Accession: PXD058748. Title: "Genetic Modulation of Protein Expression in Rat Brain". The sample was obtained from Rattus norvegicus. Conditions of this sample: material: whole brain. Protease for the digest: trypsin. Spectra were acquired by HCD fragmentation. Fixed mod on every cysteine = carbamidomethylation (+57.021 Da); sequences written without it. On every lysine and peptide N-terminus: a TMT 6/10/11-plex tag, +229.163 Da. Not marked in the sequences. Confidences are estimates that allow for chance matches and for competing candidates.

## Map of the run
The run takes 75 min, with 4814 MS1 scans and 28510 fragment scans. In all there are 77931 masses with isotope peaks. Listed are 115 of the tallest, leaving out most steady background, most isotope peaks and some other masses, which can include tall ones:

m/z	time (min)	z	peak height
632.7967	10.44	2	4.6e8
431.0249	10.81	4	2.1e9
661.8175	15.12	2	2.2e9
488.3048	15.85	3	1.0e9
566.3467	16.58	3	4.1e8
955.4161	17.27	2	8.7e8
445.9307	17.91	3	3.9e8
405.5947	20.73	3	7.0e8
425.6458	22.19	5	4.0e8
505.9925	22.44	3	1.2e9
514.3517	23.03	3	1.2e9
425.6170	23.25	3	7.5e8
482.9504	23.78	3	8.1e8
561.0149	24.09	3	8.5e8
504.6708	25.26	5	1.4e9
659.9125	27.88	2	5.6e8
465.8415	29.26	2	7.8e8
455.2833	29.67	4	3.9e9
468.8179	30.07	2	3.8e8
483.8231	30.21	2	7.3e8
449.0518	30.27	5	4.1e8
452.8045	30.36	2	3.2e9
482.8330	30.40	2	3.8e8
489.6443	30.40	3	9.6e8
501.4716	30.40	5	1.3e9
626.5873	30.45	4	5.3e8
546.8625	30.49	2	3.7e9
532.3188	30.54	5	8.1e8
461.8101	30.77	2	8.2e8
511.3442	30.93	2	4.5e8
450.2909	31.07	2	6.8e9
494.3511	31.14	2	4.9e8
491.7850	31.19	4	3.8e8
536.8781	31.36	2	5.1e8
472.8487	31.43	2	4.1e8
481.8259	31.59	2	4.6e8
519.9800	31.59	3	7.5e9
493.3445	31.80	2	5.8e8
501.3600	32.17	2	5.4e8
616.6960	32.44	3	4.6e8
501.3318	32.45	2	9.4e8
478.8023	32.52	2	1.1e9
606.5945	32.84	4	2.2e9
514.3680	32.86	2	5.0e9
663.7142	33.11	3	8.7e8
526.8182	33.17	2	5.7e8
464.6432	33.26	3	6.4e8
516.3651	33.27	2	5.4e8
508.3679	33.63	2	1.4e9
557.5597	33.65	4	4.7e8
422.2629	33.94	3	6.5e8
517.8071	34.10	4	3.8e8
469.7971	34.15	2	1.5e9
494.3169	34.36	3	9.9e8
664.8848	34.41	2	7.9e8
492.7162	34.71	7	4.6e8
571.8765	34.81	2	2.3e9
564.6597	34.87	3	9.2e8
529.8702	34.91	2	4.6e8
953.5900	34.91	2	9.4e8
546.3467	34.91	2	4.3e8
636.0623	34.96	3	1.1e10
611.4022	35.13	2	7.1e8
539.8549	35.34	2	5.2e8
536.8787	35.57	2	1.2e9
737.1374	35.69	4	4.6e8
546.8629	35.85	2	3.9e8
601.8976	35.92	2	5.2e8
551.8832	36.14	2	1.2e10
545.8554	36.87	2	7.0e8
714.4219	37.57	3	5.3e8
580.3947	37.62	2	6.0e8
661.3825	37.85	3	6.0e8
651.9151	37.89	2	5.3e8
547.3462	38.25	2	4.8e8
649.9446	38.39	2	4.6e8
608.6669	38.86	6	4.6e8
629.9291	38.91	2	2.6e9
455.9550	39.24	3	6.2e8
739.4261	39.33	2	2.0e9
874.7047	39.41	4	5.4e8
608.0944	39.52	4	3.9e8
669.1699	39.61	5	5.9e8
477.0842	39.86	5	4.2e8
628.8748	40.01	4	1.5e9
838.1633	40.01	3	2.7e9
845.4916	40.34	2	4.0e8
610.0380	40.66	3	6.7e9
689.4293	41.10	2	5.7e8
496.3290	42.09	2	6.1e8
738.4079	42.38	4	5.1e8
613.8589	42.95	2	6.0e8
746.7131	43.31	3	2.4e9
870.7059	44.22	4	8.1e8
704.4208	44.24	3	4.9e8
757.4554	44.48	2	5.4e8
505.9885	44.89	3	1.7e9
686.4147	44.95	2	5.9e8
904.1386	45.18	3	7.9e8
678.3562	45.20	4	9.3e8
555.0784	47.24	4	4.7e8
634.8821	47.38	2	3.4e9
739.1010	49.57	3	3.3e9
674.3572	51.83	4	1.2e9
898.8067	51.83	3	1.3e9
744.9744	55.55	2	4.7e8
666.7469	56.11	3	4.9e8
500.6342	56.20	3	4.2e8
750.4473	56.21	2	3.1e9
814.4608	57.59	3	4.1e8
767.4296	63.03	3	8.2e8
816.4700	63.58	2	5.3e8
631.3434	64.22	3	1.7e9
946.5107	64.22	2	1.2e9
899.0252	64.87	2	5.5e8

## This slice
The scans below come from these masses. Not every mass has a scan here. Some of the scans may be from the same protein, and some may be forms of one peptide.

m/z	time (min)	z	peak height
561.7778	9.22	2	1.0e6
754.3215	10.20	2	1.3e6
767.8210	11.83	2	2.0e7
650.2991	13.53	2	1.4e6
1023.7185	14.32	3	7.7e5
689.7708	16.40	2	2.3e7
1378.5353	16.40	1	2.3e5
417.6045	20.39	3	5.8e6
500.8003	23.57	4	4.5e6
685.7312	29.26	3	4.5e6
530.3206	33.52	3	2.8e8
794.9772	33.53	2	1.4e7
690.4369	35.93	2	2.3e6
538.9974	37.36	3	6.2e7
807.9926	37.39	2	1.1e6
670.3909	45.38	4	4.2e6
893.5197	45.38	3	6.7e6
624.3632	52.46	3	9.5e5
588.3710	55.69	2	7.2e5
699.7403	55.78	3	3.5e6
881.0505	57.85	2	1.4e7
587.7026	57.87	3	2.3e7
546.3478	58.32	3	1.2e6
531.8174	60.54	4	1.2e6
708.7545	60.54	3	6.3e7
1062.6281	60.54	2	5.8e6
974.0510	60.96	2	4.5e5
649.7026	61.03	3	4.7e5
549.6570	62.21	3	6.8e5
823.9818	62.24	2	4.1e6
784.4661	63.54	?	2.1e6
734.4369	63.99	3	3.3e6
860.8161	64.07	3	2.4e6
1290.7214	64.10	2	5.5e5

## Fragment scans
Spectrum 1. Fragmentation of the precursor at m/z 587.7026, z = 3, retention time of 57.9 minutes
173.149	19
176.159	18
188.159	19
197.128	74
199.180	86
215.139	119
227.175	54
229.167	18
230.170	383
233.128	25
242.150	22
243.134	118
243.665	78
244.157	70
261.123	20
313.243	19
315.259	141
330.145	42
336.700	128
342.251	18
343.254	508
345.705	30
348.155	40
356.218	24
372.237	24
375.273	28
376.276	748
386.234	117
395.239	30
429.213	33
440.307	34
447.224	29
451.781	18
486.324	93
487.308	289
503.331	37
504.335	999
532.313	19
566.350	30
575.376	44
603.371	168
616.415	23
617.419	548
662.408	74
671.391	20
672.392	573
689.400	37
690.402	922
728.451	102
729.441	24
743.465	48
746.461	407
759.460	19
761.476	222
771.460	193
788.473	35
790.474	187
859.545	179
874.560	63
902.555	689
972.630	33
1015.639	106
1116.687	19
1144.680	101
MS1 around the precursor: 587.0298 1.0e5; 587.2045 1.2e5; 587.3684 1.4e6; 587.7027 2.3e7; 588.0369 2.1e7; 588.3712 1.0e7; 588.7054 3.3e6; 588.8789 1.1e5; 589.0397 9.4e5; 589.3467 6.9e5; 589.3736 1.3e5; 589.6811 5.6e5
Peptide call: LPYSVLLEIQK [high, 99%]
Peak identities: 376.28 y1; 504.34 y2; 617.42 y3; 746.46 y4; 859.55 y5; 972.63 y6; 343.25 b1; 440.31 b2; 603.37 b3; 690.40 b4; 902.56 b6; 1015.64 b7; 1144.68 b8; 486.32 y2-H2O; 487.31 y2-NH3; 244.16 y2-NH3++; 728.45 y4-H2O; 729.44 y4-NH3; 672.39 b4-H2O; 771.46 b5-H2O; 315.26 a1; 575.38 a3; 662.41 a4; 874.56 a6; 1116.69 a8; 199.18 internal LL-CO; 215.14 internal LE-CO; 227.18 internal LL; 233.13 internal PY-CO; 242.15 internal IQ; 243.13 internal LE; 261.12 internal PY; 330.15 internal PYS-H2O; 348.16 internal PYS; 356.22 internal LLE; 447.22 internal PYSV; 230.17 intact tag

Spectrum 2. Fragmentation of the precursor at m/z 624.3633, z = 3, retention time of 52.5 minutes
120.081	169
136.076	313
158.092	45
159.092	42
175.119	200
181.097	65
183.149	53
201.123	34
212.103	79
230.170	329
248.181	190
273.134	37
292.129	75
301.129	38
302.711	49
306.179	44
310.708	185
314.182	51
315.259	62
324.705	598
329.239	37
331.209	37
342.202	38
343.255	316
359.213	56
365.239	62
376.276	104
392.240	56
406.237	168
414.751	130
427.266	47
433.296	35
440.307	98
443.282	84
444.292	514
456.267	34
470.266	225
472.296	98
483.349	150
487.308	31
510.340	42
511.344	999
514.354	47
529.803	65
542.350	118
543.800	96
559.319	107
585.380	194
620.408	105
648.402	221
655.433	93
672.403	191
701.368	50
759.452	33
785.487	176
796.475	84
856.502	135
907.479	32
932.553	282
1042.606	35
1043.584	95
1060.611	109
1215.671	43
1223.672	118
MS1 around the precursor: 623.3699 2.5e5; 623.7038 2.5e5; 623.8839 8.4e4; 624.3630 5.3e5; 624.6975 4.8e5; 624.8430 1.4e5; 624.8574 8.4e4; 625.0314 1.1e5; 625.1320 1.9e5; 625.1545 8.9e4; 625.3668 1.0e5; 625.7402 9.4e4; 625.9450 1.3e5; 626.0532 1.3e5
Peptide call: LPAHYQFLLDLGVR [high, 99%]
Peak identities: 175.12 y1; 331.21 y3; 444.29 y4; 559.32 y5; 672.40 y6; 785.49 y7; 932.55 y8; 1060.61 y9; 1223.67 y10; 343.26 b1; 440.31 b2; 511.34 b3; 648.40 b4; 324.71 b4++; 406.24 b5++; 470.27 b6++; 543.80 b7++; 158.09 y1-NH3; 314.18 y3-NH3; 427.27 y4-NH3; 1042.61 y9-H2O; 1043.58 y9-NH3; 315.26 a1; 483.35 a3; 620.41 a4; 273.13 internal HY-CO; 292.13 internal YQ; 301.13 internal HY; 342.20 internal LLD; 120.08 imm. F; 136.08 imm. Y; 230.17 intact tag

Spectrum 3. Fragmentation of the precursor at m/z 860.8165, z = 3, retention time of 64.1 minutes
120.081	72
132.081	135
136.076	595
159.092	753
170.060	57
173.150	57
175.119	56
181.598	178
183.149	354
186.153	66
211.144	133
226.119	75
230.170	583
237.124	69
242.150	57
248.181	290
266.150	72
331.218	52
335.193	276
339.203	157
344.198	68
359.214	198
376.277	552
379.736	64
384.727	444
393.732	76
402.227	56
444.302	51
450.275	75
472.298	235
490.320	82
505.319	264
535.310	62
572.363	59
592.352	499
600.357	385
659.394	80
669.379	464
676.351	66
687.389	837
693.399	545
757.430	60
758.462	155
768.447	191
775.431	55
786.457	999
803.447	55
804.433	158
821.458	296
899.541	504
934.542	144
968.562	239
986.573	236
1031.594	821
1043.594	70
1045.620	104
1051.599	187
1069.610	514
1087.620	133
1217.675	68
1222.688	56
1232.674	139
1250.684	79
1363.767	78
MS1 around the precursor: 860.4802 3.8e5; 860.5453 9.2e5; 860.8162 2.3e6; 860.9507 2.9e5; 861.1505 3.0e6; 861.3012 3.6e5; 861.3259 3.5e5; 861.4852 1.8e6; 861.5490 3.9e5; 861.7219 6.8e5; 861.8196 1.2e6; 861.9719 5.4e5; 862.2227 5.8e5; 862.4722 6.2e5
Peptide call: ELQSVLSTYLWPLQTSEK [high, 99%]
Peak identities: 376.28 y1; 505.32 y2; 592.35 y3; 693.40 y4; 821.46 y5; 934.54 y6; 1031.59 y7; 1217.68 y8; 359.21 b1; 472.30 b2; 600.36 b3; 687.39 b4; 786.46 b5; 899.54 b6; 986.57 b7; 1087.62 b8; 1250.68 b9; 1363.77 b10; 803.45 y5-H2O; 804.43 y5-NH3; 402.23 y5-H2O++; 669.38 b4-H2O; 768.45 b5-H2O; 968.56 b7-H2O; 1069.61 b8-H2O; 1232.67 b9-H2O; 331.22 a1; 444.30 a2; 572.36 a3; 659.39 a4; 758.46 a5; 1222.69 a9; 183.15 internal PL-CO; 211.14 internal PL; 242.15 internal LQ; 339.20 internal PLQ; 136.08 imm. Y; 159.09 imm. W; 230.17 intact tag

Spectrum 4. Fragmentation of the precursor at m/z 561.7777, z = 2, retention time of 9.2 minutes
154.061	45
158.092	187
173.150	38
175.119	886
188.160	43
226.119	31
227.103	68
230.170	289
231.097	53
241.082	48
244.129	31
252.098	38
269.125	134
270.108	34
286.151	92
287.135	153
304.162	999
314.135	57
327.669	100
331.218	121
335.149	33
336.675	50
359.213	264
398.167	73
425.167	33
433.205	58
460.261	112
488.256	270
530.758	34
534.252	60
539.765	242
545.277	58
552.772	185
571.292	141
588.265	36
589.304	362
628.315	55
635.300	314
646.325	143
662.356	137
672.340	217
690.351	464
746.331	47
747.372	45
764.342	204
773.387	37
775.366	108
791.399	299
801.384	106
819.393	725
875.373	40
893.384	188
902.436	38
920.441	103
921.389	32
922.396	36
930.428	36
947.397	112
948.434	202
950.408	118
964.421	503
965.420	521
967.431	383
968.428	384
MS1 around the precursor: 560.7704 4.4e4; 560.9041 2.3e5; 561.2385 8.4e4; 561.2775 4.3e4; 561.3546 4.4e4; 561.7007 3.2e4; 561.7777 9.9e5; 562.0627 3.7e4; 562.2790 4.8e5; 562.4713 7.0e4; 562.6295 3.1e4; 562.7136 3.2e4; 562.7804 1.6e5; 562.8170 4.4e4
Peptide call: EETTEER [high, 99%]
Peak identities: 175.12 y1; 304.16 y2; 433.21 y3; 534.25 y4; 635.30 y5; 764.34 y6; 359.21 b1; 488.26 b2; 589.30 b3; 690.35 b4; 819.39 b5; 948.43 b6; 158.09 y1-NH3; 286.15 y2-H2O; 287.14 y2-NH3; 746.33 y6-H2O; 571.29 b3-H2O; 672.34 b4-H2O; 801.38 b5-H2O; 930.43 b6-H2O; 331.22 a1; 460.26 a2; 662.36 a4; 791.40 a5; 920.44 a6; 552.77 parent-H2O++; 231.10 internal ET; 230.17 intact tag

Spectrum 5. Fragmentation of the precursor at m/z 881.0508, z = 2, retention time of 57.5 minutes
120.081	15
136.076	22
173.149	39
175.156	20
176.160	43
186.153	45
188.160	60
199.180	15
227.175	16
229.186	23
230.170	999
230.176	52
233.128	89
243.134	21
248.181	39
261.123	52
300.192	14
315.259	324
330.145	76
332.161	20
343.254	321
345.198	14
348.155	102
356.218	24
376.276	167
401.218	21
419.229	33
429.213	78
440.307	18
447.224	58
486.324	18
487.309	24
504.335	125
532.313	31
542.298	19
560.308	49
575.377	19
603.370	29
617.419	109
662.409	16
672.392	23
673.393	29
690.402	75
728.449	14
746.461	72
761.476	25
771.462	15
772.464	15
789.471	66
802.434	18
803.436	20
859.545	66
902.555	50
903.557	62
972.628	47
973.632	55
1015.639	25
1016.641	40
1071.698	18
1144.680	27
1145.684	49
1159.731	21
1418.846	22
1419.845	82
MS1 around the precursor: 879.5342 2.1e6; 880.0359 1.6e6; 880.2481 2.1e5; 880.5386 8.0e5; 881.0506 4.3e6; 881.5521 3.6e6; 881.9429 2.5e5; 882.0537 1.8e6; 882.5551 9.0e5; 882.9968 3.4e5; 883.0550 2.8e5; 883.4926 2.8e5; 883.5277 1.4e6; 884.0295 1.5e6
Same neutral mass as scan 1, at another charge and at about the same time. Shared peaks include that scan's b7, b8, y1, y2, y3, y4, y5 and y6.
Peptide call: LPYSVLLEIQK [high, 99%]
Peak identities: 376.28 y1; 504.34 y2; 617.42 y3; 746.46 y4; 859.55 y5; 972.63 y6; 1071.70 y7; 1418.85 y10; 343.25 b1; 440.31 b2; 603.37 b3; 690.40 b4; 789.47 b5; 902.56 b6; 1015.64 b7; 1144.68 b8; 486.32 y2-H2O; 487.31 y2-NH3; 728.45 y4-H2O; 672.39 b4-H2O; 771.46 b5-H2O; 315.26 a1; 575.38 a3; 662.41 a4; 761.48 a5; 300.19 internal SVL; 330.15 internal PYS-H2O; 348.16 internal PYS; 356.22 internal LLE; 447.22 internal PYSV; 560.31 internal PYSVL; 673.39 internal PYSVLL; 136.08 imm. Y; 230.17 intact tag; 973.63 y6 M+1

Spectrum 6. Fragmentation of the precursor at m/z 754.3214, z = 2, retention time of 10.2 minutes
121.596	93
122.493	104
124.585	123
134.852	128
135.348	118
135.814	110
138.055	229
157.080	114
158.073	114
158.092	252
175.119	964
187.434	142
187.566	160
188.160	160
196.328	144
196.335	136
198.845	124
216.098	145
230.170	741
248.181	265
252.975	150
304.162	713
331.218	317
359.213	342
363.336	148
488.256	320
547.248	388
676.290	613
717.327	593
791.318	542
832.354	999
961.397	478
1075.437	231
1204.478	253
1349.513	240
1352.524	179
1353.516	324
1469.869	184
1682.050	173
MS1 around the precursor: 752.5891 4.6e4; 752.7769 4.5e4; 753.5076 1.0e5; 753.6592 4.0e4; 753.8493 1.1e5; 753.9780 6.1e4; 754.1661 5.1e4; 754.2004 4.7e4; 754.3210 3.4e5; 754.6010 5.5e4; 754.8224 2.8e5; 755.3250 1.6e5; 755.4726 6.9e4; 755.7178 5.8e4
Peptide call: EENDDENEER [high, 99%]
Peak identities: 175.12 y1; 304.16 y2; 547.25 y4; 676.29 y5; 791.32 y6; 359.21 b1; 488.26 b2; 717.33 b4; 832.35 b5; 961.40 b6; 1075.44 b7; 1204.48 b8; 158.09 y1-NH3; 331.22 a1; 230.17 intact tag

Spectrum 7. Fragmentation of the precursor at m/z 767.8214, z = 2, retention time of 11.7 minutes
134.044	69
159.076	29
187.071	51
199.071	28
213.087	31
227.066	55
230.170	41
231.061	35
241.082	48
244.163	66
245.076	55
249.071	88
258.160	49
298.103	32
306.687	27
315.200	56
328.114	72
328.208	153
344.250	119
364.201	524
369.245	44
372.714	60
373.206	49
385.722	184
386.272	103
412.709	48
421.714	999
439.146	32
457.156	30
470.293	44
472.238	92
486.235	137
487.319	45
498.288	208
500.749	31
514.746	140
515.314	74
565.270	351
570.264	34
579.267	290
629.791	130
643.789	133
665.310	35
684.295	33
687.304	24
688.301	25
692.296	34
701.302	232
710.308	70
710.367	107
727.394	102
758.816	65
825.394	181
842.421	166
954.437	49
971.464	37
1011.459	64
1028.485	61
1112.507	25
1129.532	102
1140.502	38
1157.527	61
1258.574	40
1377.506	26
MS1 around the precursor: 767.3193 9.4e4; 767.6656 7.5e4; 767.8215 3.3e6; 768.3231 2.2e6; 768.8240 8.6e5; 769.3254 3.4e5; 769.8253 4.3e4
Peptide call: REPDDEGEEDD [high, 99%]
Peak identities: 134.04 y1; 249.07 y2; 386.27 b1; 515.31 b2; 727.39 b4; 842.42 b5; 421.71 b5++; 971.46 b6; 486.24 b6++; 1028.49 b7; 514.75 b7++; 1157.53 b8; 579.27 b8++; 643.79 b9++; 701.30 b10++; 231.06 y2-H2O; 498.29 b2-NH3; 710.37 b4-NH3; 825.39 b5-NH3; 412.71 b5-H2O++; 954.44 b6-NH3; 1011.46 b7-NH3; 1140.50 b8-NH3; 570.26 b8-H2O++; 692.30 b10-H2O++; 487.32 a2; 1129.53 a8; 758.82 parent-H2O++; 159.08 internal EG-CO; 187.07 internal EG; 213.09 internal PD; 227.07 internal DE-H2O; 245.08 internal DE; 328.11 internal PDD; 457.16 internal EPDD; 230.17 intact tag

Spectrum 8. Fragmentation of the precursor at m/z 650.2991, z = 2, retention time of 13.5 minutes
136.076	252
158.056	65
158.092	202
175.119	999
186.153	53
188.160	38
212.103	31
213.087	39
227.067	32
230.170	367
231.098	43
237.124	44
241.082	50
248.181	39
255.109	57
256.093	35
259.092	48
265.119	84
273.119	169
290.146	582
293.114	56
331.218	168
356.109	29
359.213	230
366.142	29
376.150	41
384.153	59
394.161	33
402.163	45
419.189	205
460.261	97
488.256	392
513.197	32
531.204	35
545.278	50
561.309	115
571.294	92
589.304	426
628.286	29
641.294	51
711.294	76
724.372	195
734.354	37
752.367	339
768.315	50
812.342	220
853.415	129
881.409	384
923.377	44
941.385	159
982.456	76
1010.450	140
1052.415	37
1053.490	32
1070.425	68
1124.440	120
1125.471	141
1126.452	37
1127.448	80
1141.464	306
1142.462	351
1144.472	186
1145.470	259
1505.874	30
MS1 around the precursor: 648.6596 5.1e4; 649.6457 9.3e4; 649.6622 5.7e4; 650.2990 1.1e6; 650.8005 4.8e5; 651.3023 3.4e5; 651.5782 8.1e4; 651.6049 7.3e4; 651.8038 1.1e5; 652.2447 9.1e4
Peptide call: EETYEEDR [high, 99%]
Peak identities: 175.12 y1; 290.15 y2; 419.19 y3; 711.29 y5; 812.34 y6; 941.39 y7; 359.21 b1; 488.26 b2; 589.30 b3; 752.37 b4; 881.41 b5; 1010.45 b6; 1125.47 b7; 158.09 y1-NH3; 273.12 y2-NH3; 402.16 y3-NH3; 531.20 y4-NH3; 923.38 y7-H2O; 571.29 b3-H2O; 734.35 b4-H2O; 331.22 a1; 460.26 a2; 561.31 a3; 724.37 a4; 853.42 a5; 982.46 a6; 641.29 parent-H2O++; 213.09 internal ET-H2O; 231.10 internal ET; 237.12 internal TY-CO; 241.08 internal EE-H2O; 259.09 internal EE; 265.12 internal TY; 293.11 internal YE; 376.15 internal ETY-H2O; 394.16 internal ETY; 136.08 imm. Y; 230.17 intact tag

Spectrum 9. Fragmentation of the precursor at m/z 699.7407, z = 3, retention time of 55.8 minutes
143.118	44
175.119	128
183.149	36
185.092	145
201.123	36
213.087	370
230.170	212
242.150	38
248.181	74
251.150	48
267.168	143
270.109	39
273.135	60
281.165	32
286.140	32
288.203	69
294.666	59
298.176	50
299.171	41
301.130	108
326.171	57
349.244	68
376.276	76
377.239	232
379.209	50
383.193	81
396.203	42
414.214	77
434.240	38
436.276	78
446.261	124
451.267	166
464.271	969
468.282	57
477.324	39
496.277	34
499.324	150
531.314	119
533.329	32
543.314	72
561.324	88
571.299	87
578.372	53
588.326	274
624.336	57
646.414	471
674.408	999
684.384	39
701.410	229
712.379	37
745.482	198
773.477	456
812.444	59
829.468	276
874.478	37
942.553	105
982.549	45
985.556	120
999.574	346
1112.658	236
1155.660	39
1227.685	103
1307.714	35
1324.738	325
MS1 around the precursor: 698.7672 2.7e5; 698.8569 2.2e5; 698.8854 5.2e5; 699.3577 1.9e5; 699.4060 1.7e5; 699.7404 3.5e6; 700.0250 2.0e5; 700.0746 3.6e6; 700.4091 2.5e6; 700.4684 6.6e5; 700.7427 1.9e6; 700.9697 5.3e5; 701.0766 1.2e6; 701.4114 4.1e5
Peptide call: FSPIVPDLGLQIHYLR [high, 99%]
Peak identities: 175.12 y1; 288.20 y2; 451.27 y3; 588.33 y4; 294.67 y4++; 701.41 y5; 829.47 y6; 942.55 y7; 999.57 y8; 1112.66 y9; 1227.69 y10; 1324.74 y11; 377.24 b1; 464.27 b2; 561.32 b3; 674.41 b4; 773.48 b5; 985.56 b7; 1155.66 b9; 434.24 y3-NH3; 571.30 y4-NH3; 684.38 y5-NH3; 812.44 y6-NH3; 982.55 y8-NH3; 1307.71 y11-NH3; 446.26 b2-H2O; 543.31 b3-H2O; 349.24 a1; 436.28 a2; 533.33 a3; 646.41 a4; 745.48 a5; 185.09 internal SP; 213.09 internal PD; 242.15 internal LQ; 251.15 internal IH; 273.14 internal HY-CO; 286.14 internal DLG; 298.18 internal SPI; 299.17 internal GLQ; 301.13 internal HY; 326.17 internal PDL; 379.21 internal QIH; 383.19 internal PDLG; 414.21 internal IHY; 496.28 internal PDLGL; 624.34 internal PDLGLQ; 230.17 intact tag

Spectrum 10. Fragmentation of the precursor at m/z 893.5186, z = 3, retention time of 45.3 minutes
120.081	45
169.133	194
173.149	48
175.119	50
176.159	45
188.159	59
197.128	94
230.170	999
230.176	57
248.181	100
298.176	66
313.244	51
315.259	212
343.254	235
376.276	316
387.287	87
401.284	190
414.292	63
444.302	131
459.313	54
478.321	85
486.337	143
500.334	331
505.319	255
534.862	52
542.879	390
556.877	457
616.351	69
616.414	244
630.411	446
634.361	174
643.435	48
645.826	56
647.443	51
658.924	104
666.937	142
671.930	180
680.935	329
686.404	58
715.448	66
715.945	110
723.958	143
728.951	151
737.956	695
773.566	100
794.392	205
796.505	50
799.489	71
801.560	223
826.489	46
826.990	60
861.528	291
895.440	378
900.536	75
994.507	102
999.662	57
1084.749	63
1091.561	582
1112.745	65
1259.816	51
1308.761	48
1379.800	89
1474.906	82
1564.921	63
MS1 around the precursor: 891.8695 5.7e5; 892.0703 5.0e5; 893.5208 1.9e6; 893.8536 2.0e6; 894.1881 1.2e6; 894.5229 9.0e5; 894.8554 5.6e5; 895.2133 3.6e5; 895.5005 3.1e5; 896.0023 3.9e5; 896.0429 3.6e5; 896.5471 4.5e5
Peptide call: LTKPTLFTNIPVTCEEK [high, 99%]
Peak identities: 376.28 y1; 505.32 y2; 634.36 y3; 794.39 y4; 895.44 y5; 994.51 y6; 1091.56 y7; 343.25 b1; 444.30 b2; 801.56 b3; 401.28 b3++; 999.66 b5; 500.33 b5++; 1112.75 b6; 556.88 b6++; 1259.82 b7; 630.41 b7++; 680.94 b8++; 1474.91 b9; 737.96 b9++; 616.35 y3-H2O; 671.93 b8-H2O++; 728.95 b9-H2O++; 315.26 a1; 773.57 a3; 1084.75 a6; 169.13 internal PV-CO; 197.13 internal PV; 298.18 internal PVT; 459.31 internal TK; 120.08 imm. F; 230.17 intact tag

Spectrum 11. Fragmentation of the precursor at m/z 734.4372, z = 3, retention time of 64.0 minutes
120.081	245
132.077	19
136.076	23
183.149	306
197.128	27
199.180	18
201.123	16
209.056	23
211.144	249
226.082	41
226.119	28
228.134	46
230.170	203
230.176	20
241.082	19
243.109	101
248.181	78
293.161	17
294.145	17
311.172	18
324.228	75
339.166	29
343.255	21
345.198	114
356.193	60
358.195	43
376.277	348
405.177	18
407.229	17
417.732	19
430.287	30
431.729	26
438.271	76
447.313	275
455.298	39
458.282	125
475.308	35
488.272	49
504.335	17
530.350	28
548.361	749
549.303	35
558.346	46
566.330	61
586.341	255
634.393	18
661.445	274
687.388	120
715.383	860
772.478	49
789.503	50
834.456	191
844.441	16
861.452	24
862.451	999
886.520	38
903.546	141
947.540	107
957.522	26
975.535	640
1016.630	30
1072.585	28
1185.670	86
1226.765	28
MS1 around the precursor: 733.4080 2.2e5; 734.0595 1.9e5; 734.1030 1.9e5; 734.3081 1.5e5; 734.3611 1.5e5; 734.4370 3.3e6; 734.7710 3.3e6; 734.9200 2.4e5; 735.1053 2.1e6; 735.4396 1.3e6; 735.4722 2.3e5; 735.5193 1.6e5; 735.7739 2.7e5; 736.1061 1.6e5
Peptide call: DLQEFIPLINQITAK [high, 99%]
Peak identities: 376.28 y1; 447.31 y2; 548.36 y3; 661.45 y4; 789.50 y5; 903.55 y6; 1016.63 y7; 1226.77 y9; 345.20 b1; 458.28 b2; 586.34 b3; 715.38 b4; 862.45 b5; 975.54 b6; 1072.59 b7; 1185.67 b8; 530.35 y3-H2O; 772.48 y5-NH3; 886.52 y6-NH3; 844.44 b5-H2O; 957.52 b6-H2O; 430.29 a2; 558.35 a3; 687.39 a4; 834.46 a5; 947.54 a6; 183.15 internal IP-CO; 211.14 internal IP; 228.13 internal IN; 243.11 internal NQ; 324.23 internal IPL; 356.19 internal INQ; 405.18 internal QEF; 438.27 internal PLIN; 566.33 internal PLINQ; 120.08 imm. F; 230.17 intact tag

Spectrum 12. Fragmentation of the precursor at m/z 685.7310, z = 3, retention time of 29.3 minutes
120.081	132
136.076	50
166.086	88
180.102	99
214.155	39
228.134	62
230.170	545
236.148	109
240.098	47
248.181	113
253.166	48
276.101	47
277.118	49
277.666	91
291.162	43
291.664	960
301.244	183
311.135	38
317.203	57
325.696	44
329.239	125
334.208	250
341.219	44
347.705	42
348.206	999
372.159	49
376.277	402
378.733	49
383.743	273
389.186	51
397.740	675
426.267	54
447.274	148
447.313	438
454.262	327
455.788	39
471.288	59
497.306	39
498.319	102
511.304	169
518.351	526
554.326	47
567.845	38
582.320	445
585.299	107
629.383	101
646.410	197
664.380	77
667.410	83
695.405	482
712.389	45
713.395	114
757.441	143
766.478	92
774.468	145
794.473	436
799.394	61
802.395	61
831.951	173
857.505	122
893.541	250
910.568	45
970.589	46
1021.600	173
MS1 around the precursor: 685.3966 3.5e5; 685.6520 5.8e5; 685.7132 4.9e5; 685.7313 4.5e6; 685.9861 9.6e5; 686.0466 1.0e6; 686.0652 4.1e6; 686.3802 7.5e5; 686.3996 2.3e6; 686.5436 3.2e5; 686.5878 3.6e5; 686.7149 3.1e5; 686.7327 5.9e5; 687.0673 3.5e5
Peptide call: SHQLVVQLM(ox)QQAAK [high, 99%]
Peak identities: 376.28 y1; 447.31 y2; 518.35 y3; 646.41 y4; 774.47 y5; 317.20 b1; 454.26 b2; 582.32 b3; 291.66 b3++; 695.41 b4; 348.21 b4++; 794.47 b5; 397.74 b5++; 893.54 b6; 447.27 b6++; 1021.60 b7; 511.30 b7++; 567.85 b8++; 629.38 y4-NH3; 757.44 y5-NH3; 857.51 y6-CH4SO; 970.59 y7-CH4SO; 831.95 b13-NH3++; 426.27 a2; 554.33 a3; 667.41 a4; 766.48 a5; 228.13 internal VQ; 276.10 internal M(ox)Q; 341.22 internal QLV; 389.19 internal QLM(ox); 230.17 intact tag

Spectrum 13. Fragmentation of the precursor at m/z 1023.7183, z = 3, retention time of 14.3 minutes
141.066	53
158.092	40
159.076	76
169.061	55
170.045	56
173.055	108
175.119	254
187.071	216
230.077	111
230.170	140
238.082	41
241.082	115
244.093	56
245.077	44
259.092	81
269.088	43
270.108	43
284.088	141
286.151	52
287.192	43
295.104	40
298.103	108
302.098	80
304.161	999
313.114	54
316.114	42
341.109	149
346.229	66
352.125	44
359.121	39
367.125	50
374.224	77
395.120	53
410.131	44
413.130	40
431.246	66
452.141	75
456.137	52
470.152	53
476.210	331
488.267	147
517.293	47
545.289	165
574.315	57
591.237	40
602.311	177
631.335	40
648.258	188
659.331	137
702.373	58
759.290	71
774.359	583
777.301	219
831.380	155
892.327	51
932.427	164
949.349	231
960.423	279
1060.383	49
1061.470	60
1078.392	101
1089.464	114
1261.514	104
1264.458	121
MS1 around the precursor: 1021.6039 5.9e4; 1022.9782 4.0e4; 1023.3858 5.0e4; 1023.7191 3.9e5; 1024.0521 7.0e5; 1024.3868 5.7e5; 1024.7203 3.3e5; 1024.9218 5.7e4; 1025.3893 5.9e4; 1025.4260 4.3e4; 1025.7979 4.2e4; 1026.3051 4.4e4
Peptide call: GSGGGGGDGEEGDGGEEGDGEEGDEGDGDER [high, 99%]
Peak identities: 175.12 y1; 304.16 y2; 476.21 y4; 591.24 y5; 648.26 y6; 777.30 y7; 892.33 y8; 949.35 y9; 1078.39 y10; 1264.46 y12; 287.19 b1; 374.22 b2; 431.25 b3; 488.27 b4; 545.29 b5; 602.31 b6; 659.33 b7; 774.36 b8; 831.38 b9; 960.42 b10; 1089.46 b11; 1261.51 b13; 158.09 y1-NH3; 286.15 y2-H2O; 759.29 y7-H2O; 1060.38 y10-H2O; 346.23 a2; 517.29 a5; 574.32 a6; 631.34 a7; 932.43 a10; 1061.47 a11; 159.08 internal GE-CO; 169.06 internal GE-H2O; 173.06 internal GD; 187.07 internal GE; 230.08 internal GGD; 241.08 internal EE-H2O; 244.09 internal GGE; 245.08 internal DE; 259.09 internal EE; 284.09 internal DGE-H2O; 298.10 internal GEE-H2O; 302.10 internal DGE; 316.11 internal GEE; 359.12 internal GDGE; 230.17 intact tag

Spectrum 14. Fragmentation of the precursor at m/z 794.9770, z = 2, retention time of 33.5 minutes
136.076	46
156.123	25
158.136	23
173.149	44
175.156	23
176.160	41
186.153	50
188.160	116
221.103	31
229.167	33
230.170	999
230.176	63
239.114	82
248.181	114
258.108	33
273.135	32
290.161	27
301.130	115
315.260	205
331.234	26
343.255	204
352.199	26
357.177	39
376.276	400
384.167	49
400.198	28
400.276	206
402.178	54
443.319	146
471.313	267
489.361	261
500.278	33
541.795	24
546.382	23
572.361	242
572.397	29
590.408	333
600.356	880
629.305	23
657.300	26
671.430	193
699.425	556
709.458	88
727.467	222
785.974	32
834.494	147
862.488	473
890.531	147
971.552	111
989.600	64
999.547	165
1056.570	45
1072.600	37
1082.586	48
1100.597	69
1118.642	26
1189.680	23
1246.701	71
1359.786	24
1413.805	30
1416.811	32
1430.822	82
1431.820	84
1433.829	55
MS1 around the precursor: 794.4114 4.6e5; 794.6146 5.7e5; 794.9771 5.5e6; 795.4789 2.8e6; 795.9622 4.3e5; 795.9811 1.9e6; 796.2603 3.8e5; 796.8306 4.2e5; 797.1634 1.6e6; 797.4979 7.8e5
Peptide call: LGAEVYHTLK [high, 99%]
Peak identities: 376.28 y1; 489.36 y2; 590.41 y3; 727.47 y4; 890.53 y5; 989.60 y6; 1118.64 y7; 1189.68 y8; 1246.70 y9; 343.26 b1; 400.28 b2; 471.31 b3; 600.36 b4; 699.43 b5; 862.49 b6; 999.55 b7; 500.28 b7++; 1100.60 b8; 572.40 y3-H2O; 709.46 y4-H2O; 1082.59 b8-H2O; 541.80 b8-H2O++; 315.26 a1; 443.32 a3; 572.36 a4; 671.43 a5; 834.49 a6; 971.55 a7; 1072.60 a8; 785.97 parent-H2O++; 221.10 internal HT-H2O; 239.11 internal HT; 258.11 internal GAE; 273.14 internal YH-CO; 301.13 internal YH; 352.20 internal HTL; 357.18 internal GAEV; 384.17 internal YHT-H2O; 400.20 internal VYH; 402.18 internal YHT; 136.08 imm. Y; 230.17 intact tag

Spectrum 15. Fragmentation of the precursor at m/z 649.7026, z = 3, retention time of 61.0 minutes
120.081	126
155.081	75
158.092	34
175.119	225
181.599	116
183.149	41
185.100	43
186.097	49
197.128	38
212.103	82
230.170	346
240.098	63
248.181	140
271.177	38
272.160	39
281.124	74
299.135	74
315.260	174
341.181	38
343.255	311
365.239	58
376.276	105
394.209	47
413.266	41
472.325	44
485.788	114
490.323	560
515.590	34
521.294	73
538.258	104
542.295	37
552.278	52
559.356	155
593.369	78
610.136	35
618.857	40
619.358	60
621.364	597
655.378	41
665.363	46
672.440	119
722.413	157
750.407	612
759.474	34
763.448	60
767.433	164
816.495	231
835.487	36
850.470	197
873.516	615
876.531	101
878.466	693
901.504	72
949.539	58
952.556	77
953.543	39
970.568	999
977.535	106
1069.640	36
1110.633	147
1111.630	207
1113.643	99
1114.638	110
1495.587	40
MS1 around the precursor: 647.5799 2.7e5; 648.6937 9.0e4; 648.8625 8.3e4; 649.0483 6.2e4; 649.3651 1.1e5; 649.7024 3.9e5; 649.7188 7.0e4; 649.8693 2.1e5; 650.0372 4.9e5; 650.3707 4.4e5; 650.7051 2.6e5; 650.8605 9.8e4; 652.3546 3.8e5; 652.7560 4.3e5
Peptide call: IFMEQVPGGSLSALLR [high, 99%]
Peak identities: 175.12 y1; 472.33 y4; 559.36 y5; 672.44 y6; 759.47 y7; 816.50 y8; 873.52 y9; 970.57 y10; 485.79 y10++; 1069.64 y11; 343.26 b1; 490.32 b2; 621.36 b3; 750.41 b4; 878.47 b5; 977.54 b6; 158.09 y1-NH3; 271.18 y2-NH3; 952.56 y10-H2O; 953.54 y10-NH3; 315.26 a1; 593.37 a3; 722.41 a4; 850.47 a5; 949.54 a6; 155.08 internal PG; 197.13 internal VP; 212.10 internal PGG; 272.16 internal LSA; 299.14 internal PGGS; 120.08 imm. F; 230.17 intact tag

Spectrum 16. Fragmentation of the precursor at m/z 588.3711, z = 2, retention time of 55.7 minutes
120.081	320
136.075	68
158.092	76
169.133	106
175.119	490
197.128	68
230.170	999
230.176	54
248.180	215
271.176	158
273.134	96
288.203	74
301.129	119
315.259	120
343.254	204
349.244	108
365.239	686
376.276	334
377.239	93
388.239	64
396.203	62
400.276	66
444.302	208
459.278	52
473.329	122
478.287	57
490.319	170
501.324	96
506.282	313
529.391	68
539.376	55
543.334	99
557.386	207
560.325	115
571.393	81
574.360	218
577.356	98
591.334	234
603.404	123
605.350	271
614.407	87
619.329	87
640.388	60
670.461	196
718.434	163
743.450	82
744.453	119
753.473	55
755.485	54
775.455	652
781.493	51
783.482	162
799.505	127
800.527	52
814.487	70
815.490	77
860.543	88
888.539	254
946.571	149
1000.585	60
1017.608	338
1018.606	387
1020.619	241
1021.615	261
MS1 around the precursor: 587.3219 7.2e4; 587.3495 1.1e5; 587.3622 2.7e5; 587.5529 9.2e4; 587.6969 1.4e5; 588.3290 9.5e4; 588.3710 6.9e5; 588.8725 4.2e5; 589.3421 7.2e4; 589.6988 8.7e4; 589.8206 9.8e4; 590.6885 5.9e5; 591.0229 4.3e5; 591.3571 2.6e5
Peptide call: FEVLGLLR [high, 99%]
Peak identities: 175.12 y1; 288.20 y2; 571.39 y5; 670.46 y6; 799.51 y7; 377.24 b1; 506.28 b2; 605.35 b3; 718.43 b4; 775.46 b5; 888.54 b6; 158.09 y1-NH3; 271.18 y2-NH3; 781.49 y7-H2O; 349.24 a1; 478.29 a2; 577.36 a3; 860.54 a6; 120.08 imm. F; 230.17 intact tag
Likely also present: GTLIEAFPVLGGK (3+), giving 376.28 y1; 388.24 b2; 490.32 y3; 501.32 b3; 603.40 y4; 614.41 b4; 743.45 b5; 814.49 b6

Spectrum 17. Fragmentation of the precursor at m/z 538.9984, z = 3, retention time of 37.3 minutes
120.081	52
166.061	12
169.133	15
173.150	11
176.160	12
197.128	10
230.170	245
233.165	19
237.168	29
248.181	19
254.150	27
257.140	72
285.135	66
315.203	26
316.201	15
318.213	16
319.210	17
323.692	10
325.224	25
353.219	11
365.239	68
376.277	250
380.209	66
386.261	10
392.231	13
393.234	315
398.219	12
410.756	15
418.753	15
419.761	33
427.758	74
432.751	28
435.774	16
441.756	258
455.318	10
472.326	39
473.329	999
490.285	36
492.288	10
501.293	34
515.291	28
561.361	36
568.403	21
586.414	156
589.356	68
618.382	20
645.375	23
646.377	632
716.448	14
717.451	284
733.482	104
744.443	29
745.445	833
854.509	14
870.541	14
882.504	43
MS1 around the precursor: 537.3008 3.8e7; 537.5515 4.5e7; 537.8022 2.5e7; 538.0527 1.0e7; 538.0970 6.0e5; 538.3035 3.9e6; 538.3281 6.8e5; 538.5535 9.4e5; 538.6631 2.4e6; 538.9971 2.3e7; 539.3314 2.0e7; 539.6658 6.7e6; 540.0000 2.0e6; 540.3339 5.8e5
Peptide call: YPVGVHFLPK [high, 99%]
Peak identities: 376.28 y1; 473.33 y2; 237.17 y2++; 586.41 y3; 733.48 y4; 870.54 y5; 435.77 y5++; 393.23 b1; 490.29 b2; 589.36 b3; 646.38 b4; 745.45 b5; 882.50 b6; 441.76 b6++; 515.29 b7++; 455.32 y2-H2O; 568.40 y3-H2O; 432.75 b6-H2O++; 365.24 a1; 561.36 a3; 618.38 a4; 717.45 a5; 854.51 a6; 169.13 internal PV-CO; 197.13 internal PV; 254.15 internal PVG; 257.14 internal HF-CO; 285.14 internal HF; 353.22 internal PVGV; 398.22 internal HFL; 120.08 imm. F; 230.17 intact tag

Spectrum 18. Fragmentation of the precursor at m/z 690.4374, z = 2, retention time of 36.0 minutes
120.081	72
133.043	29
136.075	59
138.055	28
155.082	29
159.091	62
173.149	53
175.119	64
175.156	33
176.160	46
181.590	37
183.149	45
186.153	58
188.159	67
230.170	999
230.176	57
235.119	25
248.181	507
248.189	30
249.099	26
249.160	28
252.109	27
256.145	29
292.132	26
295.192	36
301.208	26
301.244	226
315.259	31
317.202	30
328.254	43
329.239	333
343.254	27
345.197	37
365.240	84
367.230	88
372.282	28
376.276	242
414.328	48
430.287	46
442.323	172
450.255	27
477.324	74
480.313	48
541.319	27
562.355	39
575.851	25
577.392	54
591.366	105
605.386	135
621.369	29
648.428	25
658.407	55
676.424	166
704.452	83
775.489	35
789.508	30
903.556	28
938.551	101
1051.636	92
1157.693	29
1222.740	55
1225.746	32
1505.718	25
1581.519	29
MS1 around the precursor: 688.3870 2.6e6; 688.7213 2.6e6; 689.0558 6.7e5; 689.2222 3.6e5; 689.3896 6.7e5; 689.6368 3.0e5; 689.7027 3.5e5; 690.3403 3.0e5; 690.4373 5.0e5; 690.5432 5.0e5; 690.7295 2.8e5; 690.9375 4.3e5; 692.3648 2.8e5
Peptide call: VIYALNTK [high, 99%]
Peak identities: 376.28 y1; 477.32 y2; 591.37 y3; 704.45 y4; 775.49 y5; 938.55 y6; 1051.64 y7; 329.24 b1; 442.32 b2; 605.39 b3; 676.42 b4; 789.51 b5; 903.56 b6; 658.41 b4-H2O; 301.24 a1; 414.33 a2; 577.39 a3; 648.43 a4; 136.08 imm. Y; 230.17 intact tag

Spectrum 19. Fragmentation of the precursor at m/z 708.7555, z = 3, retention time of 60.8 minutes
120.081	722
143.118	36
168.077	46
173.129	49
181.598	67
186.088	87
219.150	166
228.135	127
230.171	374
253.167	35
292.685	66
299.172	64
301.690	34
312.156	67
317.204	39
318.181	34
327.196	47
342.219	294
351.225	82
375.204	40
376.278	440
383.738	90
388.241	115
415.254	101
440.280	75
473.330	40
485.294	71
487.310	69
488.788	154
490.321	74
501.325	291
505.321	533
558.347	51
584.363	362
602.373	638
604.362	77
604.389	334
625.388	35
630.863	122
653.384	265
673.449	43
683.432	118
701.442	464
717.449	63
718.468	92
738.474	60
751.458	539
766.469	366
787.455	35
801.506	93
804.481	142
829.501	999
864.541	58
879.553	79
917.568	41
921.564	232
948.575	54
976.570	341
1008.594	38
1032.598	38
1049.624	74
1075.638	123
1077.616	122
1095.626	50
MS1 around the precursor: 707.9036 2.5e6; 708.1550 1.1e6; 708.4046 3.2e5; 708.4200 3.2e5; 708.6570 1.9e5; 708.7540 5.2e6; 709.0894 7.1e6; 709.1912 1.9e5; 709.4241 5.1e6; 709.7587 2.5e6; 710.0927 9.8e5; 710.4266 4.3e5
Peptide call: SALTVQFVQGIFVEK [high, 99%]
Peak identities: 376.28 y1; 505.32 y2; 253.17 y2++; 604.39 y3; 751.46 y4; 864.54 y5; 921.56 y6; 1049.62 y7; 317.20 b1; 388.24 b2; 501.33 b3; 602.37 b4; 701.44 b5; 829.50 b6; 976.57 b7; 1075.64 b8; 487.31 y2-H2O; 1032.60 y7-NH3; 584.36 b4-H2O; 683.43 b5-H2O; 473.33 a3; 673.45 a5; 801.51 a6; 948.58 a7; 186.09 internal QG; 228.14 internal VQ; 299.17 internal QGI; 318.18 internal GIF; 375.20 internal VQF; 120.08 imm. F; 230.17 intact tag

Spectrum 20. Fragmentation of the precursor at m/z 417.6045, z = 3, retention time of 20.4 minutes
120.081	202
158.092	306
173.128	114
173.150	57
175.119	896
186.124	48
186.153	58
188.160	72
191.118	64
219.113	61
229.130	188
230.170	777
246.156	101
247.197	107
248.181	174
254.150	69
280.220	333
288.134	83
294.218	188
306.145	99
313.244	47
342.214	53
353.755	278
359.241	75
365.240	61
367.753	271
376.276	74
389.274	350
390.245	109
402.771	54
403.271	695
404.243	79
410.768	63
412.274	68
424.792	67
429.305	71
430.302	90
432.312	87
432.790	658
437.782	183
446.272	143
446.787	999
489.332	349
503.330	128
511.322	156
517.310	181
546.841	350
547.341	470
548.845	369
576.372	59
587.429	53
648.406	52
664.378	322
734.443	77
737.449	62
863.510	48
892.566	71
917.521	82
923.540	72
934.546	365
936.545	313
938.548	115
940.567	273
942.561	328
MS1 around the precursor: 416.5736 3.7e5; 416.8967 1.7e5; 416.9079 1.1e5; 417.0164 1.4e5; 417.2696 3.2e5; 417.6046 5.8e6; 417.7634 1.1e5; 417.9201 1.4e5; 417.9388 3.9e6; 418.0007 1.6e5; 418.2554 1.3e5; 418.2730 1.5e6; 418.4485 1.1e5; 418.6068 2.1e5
Peptide call: KFASIAR [high, 99%]
Peak identities: 175.12 y1; 246.16 y2; 359.24 y3; 446.27 y4; 517.31 y5; 664.38 y6; 587.43 b1; 294.22 b1++; 367.75 b2++; 403.27 b3++; 892.57 b4; 446.79 b4++; 503.33 b5++; 158.09 y1-NH3; 229.13 y2-NH3; 342.21 y3-NH3; 437.78 b4-H2O++; 288.13 internal FAS-H2O; 306.15 internal FAS; 120.08 imm. F; 230.17 intact tag

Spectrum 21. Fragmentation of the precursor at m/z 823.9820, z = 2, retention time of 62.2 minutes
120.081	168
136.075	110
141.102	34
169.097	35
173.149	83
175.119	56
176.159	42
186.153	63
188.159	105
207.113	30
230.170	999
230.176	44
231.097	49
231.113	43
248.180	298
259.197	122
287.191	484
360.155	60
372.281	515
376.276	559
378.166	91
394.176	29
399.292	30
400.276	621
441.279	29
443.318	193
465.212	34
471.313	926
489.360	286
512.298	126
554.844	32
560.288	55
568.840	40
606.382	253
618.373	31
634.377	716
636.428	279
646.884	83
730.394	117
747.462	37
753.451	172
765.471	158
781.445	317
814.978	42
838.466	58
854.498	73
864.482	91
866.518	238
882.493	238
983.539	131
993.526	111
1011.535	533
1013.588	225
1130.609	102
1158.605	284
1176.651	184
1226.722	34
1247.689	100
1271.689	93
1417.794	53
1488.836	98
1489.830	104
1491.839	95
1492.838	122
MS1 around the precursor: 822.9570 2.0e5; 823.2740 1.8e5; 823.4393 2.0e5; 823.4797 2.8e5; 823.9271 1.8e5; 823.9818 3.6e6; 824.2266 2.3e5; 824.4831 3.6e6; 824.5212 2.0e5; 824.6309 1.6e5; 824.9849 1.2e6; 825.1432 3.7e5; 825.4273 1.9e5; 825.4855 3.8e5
Peptide call: GLAYFTEFLK [high, 99%]
Peak identities: 376.28 y1; 489.36 y2; 636.43 y3; 765.47 y4; 866.52 y5; 1013.59 y6; 1176.65 y7; 1247.69 y8; 287.19 b1; 400.28 b2; 471.31 b3; 634.38 b4; 781.45 b5; 882.49 b6; 1011.54 b7; 1158.61 b8; 1271.69 b9; 747.46 y4-H2O; 864.48 b6-H2O; 993.53 b7-H2O; 259.20 a1; 372.28 a2; 443.32 a3; 606.38 a4; 753.45 a5; 854.50 a6; 983.54 a7; 1130.61 a8; 814.98 parent-H2O++; 231.10 internal TE; 360.16 internal FTE-H2O; 378.17 internal FTE; 120.08 imm. F; 136.08 imm. Y; 230.17 intact tag

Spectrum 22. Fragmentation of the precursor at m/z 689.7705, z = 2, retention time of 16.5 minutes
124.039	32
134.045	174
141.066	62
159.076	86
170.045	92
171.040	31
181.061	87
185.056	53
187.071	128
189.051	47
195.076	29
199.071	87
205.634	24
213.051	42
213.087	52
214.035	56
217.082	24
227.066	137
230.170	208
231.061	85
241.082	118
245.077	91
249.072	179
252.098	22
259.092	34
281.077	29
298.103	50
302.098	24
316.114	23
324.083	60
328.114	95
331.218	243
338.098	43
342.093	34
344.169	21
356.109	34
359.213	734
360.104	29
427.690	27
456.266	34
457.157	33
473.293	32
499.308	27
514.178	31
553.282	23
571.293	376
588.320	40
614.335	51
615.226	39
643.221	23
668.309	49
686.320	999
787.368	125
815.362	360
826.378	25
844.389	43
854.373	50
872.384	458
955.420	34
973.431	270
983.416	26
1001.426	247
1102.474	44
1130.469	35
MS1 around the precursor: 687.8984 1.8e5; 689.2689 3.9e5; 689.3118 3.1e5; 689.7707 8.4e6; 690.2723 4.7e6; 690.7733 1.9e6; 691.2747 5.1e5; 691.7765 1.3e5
Relative to scan 7, this peptide measures about 156.10 Da lighter. Recurring here: scan 7's y1 and y2. Moved by the same mass: that scan's b2 to 359.21 (b1 here), b4 to 571.29 (b3 here), b5 to 686.32 (b4 here), b6 to 815.36 (b5 here), b7 to 872.38 (b6 here).
Peptide call: EPDDEGEEDD [high, 99%]
Peak identities: 134.05 y1; 249.07 y2; 359.21 b1; 456.27 b2; 571.29 b3; 686.32 b4; 815.36 b5; 872.38 b6; 1001.43 b7; 1130.47 b8; 231.06 y2-H2O; 360.10 y3-H2O; 553.28 b3-H2O; 668.31 b4-H2O; 854.37 b6-H2O; 983.42 b7-H2O; 331.22 a1; 787.37 a5; 844.39 a6; 973.43 a7; 1102.47 a8; 159.08 internal EG-CO; 187.07 internal EG; 213.09 internal PD; 217.08 internal DE-CO; 227.07 internal DE-H2O; 241.08 internal EE-H2O; 245.08 internal DE; 259.09 internal EE; 298.10 internal EGE-H2O; 302.10 internal DEG; 316.11 internal EGE; 328.11 internal PDD; 457.16 internal PDDE; 514.18 internal PDDEG; 643.22 internal PDDEGE; 230.17 intact tag

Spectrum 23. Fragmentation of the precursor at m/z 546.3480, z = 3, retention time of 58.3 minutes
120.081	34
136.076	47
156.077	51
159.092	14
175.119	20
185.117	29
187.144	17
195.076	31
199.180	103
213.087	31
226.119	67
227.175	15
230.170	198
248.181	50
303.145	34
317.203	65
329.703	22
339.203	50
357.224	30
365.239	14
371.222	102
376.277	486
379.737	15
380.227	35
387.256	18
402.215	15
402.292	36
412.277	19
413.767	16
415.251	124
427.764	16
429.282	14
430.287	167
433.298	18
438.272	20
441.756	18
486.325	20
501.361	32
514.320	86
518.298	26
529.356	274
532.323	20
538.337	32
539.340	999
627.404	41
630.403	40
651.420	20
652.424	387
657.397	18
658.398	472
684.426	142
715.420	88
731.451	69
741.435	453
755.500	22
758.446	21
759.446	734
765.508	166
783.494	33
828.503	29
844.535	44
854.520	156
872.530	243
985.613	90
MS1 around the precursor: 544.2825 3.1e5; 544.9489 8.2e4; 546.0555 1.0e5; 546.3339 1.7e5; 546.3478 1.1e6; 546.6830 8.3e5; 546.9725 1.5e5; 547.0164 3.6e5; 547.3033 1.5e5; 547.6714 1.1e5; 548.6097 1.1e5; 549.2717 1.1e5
Peptide call: SIVETILIYK [high, 99%]
Peak identities: 376.28 y1; 539.34 y2; 652.42 y3; 765.51 y4; 317.20 b1; 430.29 b2; 529.36 b3; 658.40 b4; 759.45 b5; 872.53 b6; 985.61 b7; 412.28 b2-H2O; 741.44 b5-H2O; 854.52 b6-H2O; 402.29 a2; 501.36 a3; 630.40 a4; 731.45 a5; 844.54 a6; 199.18 internal IL-CO; 227.18 internal IL; 136.08 imm. Y; 230.17 intact tag

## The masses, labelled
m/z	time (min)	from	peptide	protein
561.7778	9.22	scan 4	EETTEER	Rnf123
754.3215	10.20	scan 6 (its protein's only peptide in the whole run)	EENDDENEER	Ppwd1 (rests on one peptide)
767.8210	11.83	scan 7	REPDDEGEEDD	Anp32a
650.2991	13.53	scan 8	EETYEEDR	Hnrnpll
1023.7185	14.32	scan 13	GSGGGGGDGEEGDGGEEGDGEEGDEGDGDER	Hnrnpll
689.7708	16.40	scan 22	EPDDEGEEDD	Anp32a
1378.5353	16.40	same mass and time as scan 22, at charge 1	EPDDEGEEDD	Anp32a
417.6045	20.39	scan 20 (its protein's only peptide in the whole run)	KFASIAR	Chrm4 (rests on one peptide)
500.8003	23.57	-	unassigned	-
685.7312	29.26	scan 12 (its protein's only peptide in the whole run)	SHQLVVQLM(ox)QQAAK	Magi1 (rests on one peptide)
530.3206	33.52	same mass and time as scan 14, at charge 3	LGAEVYHTLK	Eno2
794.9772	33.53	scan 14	LGAEVYHTLK	Eno2
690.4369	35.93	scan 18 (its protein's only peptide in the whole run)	VIYALNTK	Fam184a (rests on one peptide)
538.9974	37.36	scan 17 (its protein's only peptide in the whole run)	YPVGVHFLPK	Ahcy (rests on one peptide)
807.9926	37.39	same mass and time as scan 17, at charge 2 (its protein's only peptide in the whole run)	YPVGVHFLPK	Ahcy (rests on one peptide)
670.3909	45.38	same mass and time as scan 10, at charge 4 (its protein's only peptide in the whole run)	LTKPTLFTNIPVTCEEK	Trappc13 (rests on one peptide)
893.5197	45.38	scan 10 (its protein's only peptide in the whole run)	LTKPTLFTNIPVTCEEK	Trappc13 (rests on one peptide)
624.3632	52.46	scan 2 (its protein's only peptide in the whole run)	LPAHYQFLLDLGVR	Dusp23 (rests on one peptide)
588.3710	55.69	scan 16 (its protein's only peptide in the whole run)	FEVLGLLR	Trpc4 (rests on one peptide)
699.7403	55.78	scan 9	FSPIVPDLGLQIHYLR	Rnf123
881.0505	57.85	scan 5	LPYSVLLEIQK	Psat1
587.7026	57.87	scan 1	LPYSVLLEIQK	Psat1
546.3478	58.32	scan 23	SIVETILIYK	Map3k5
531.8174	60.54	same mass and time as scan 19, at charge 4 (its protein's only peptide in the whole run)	SALTVQFVQGIFVEK	Rap1a (or a close relative) (rests on one peptide)
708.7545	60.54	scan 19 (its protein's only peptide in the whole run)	SALTVQFVQGIFVEK	Rap1a (or a close relative) (rests on one peptide)
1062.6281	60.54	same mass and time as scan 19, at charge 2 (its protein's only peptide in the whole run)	SALTVQFVQGIFVEK	Rap1a (or a close relative) (rests on one peptide)
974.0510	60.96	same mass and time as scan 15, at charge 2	IFMEQVPGGSLSALLR	Map3k5
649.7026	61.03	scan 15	IFMEQVPGGSLSALLR	Map3k5
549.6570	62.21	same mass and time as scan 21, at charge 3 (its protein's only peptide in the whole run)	GLAYFTEFLK	Rgs14 (rests on one peptide)
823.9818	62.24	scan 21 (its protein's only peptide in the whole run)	GLAYFTEFLK	Rgs14 (rests on one peptide)
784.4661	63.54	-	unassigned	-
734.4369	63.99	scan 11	DLQEFIPLINQITAK	Xpot
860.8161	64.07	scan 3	ELQSVLSTYLWPLQTSEK	Arhgef7
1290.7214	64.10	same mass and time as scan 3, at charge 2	ELQSVLSTYLWPLQTSEK	Arhgef7

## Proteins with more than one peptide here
- Scans 4 and 9: 2 peptides of E3 ubiquitin-protein ligase RNF123 (Rnf123, D3ZXK7). These scans cover residues 389-404 and 472-478 of its 1318 residues.
- Scans 7 and 22: 2 peptides of Acidic leucine-rich nuclear phosphoprotein 32 family member (Anp32a, A0ABK0L5R2). These scans cover residues 292-302 of its 302 residues.
- Scans 8 and 13: 2 peptides of Heterogeneous nuclear ribonucleoprotein L-like (Hnrnpll, A0ABK0M262). These scans cover residues 10-17 and 62-92 of its 591 residues.
- Scans 15 and 23: 2 peptides of mitogen-activated protein kinase kinase kinase (Map3k5, A0A8I6AEL0). These scans cover residues 520-529 and 759-774 of its 1381 residues.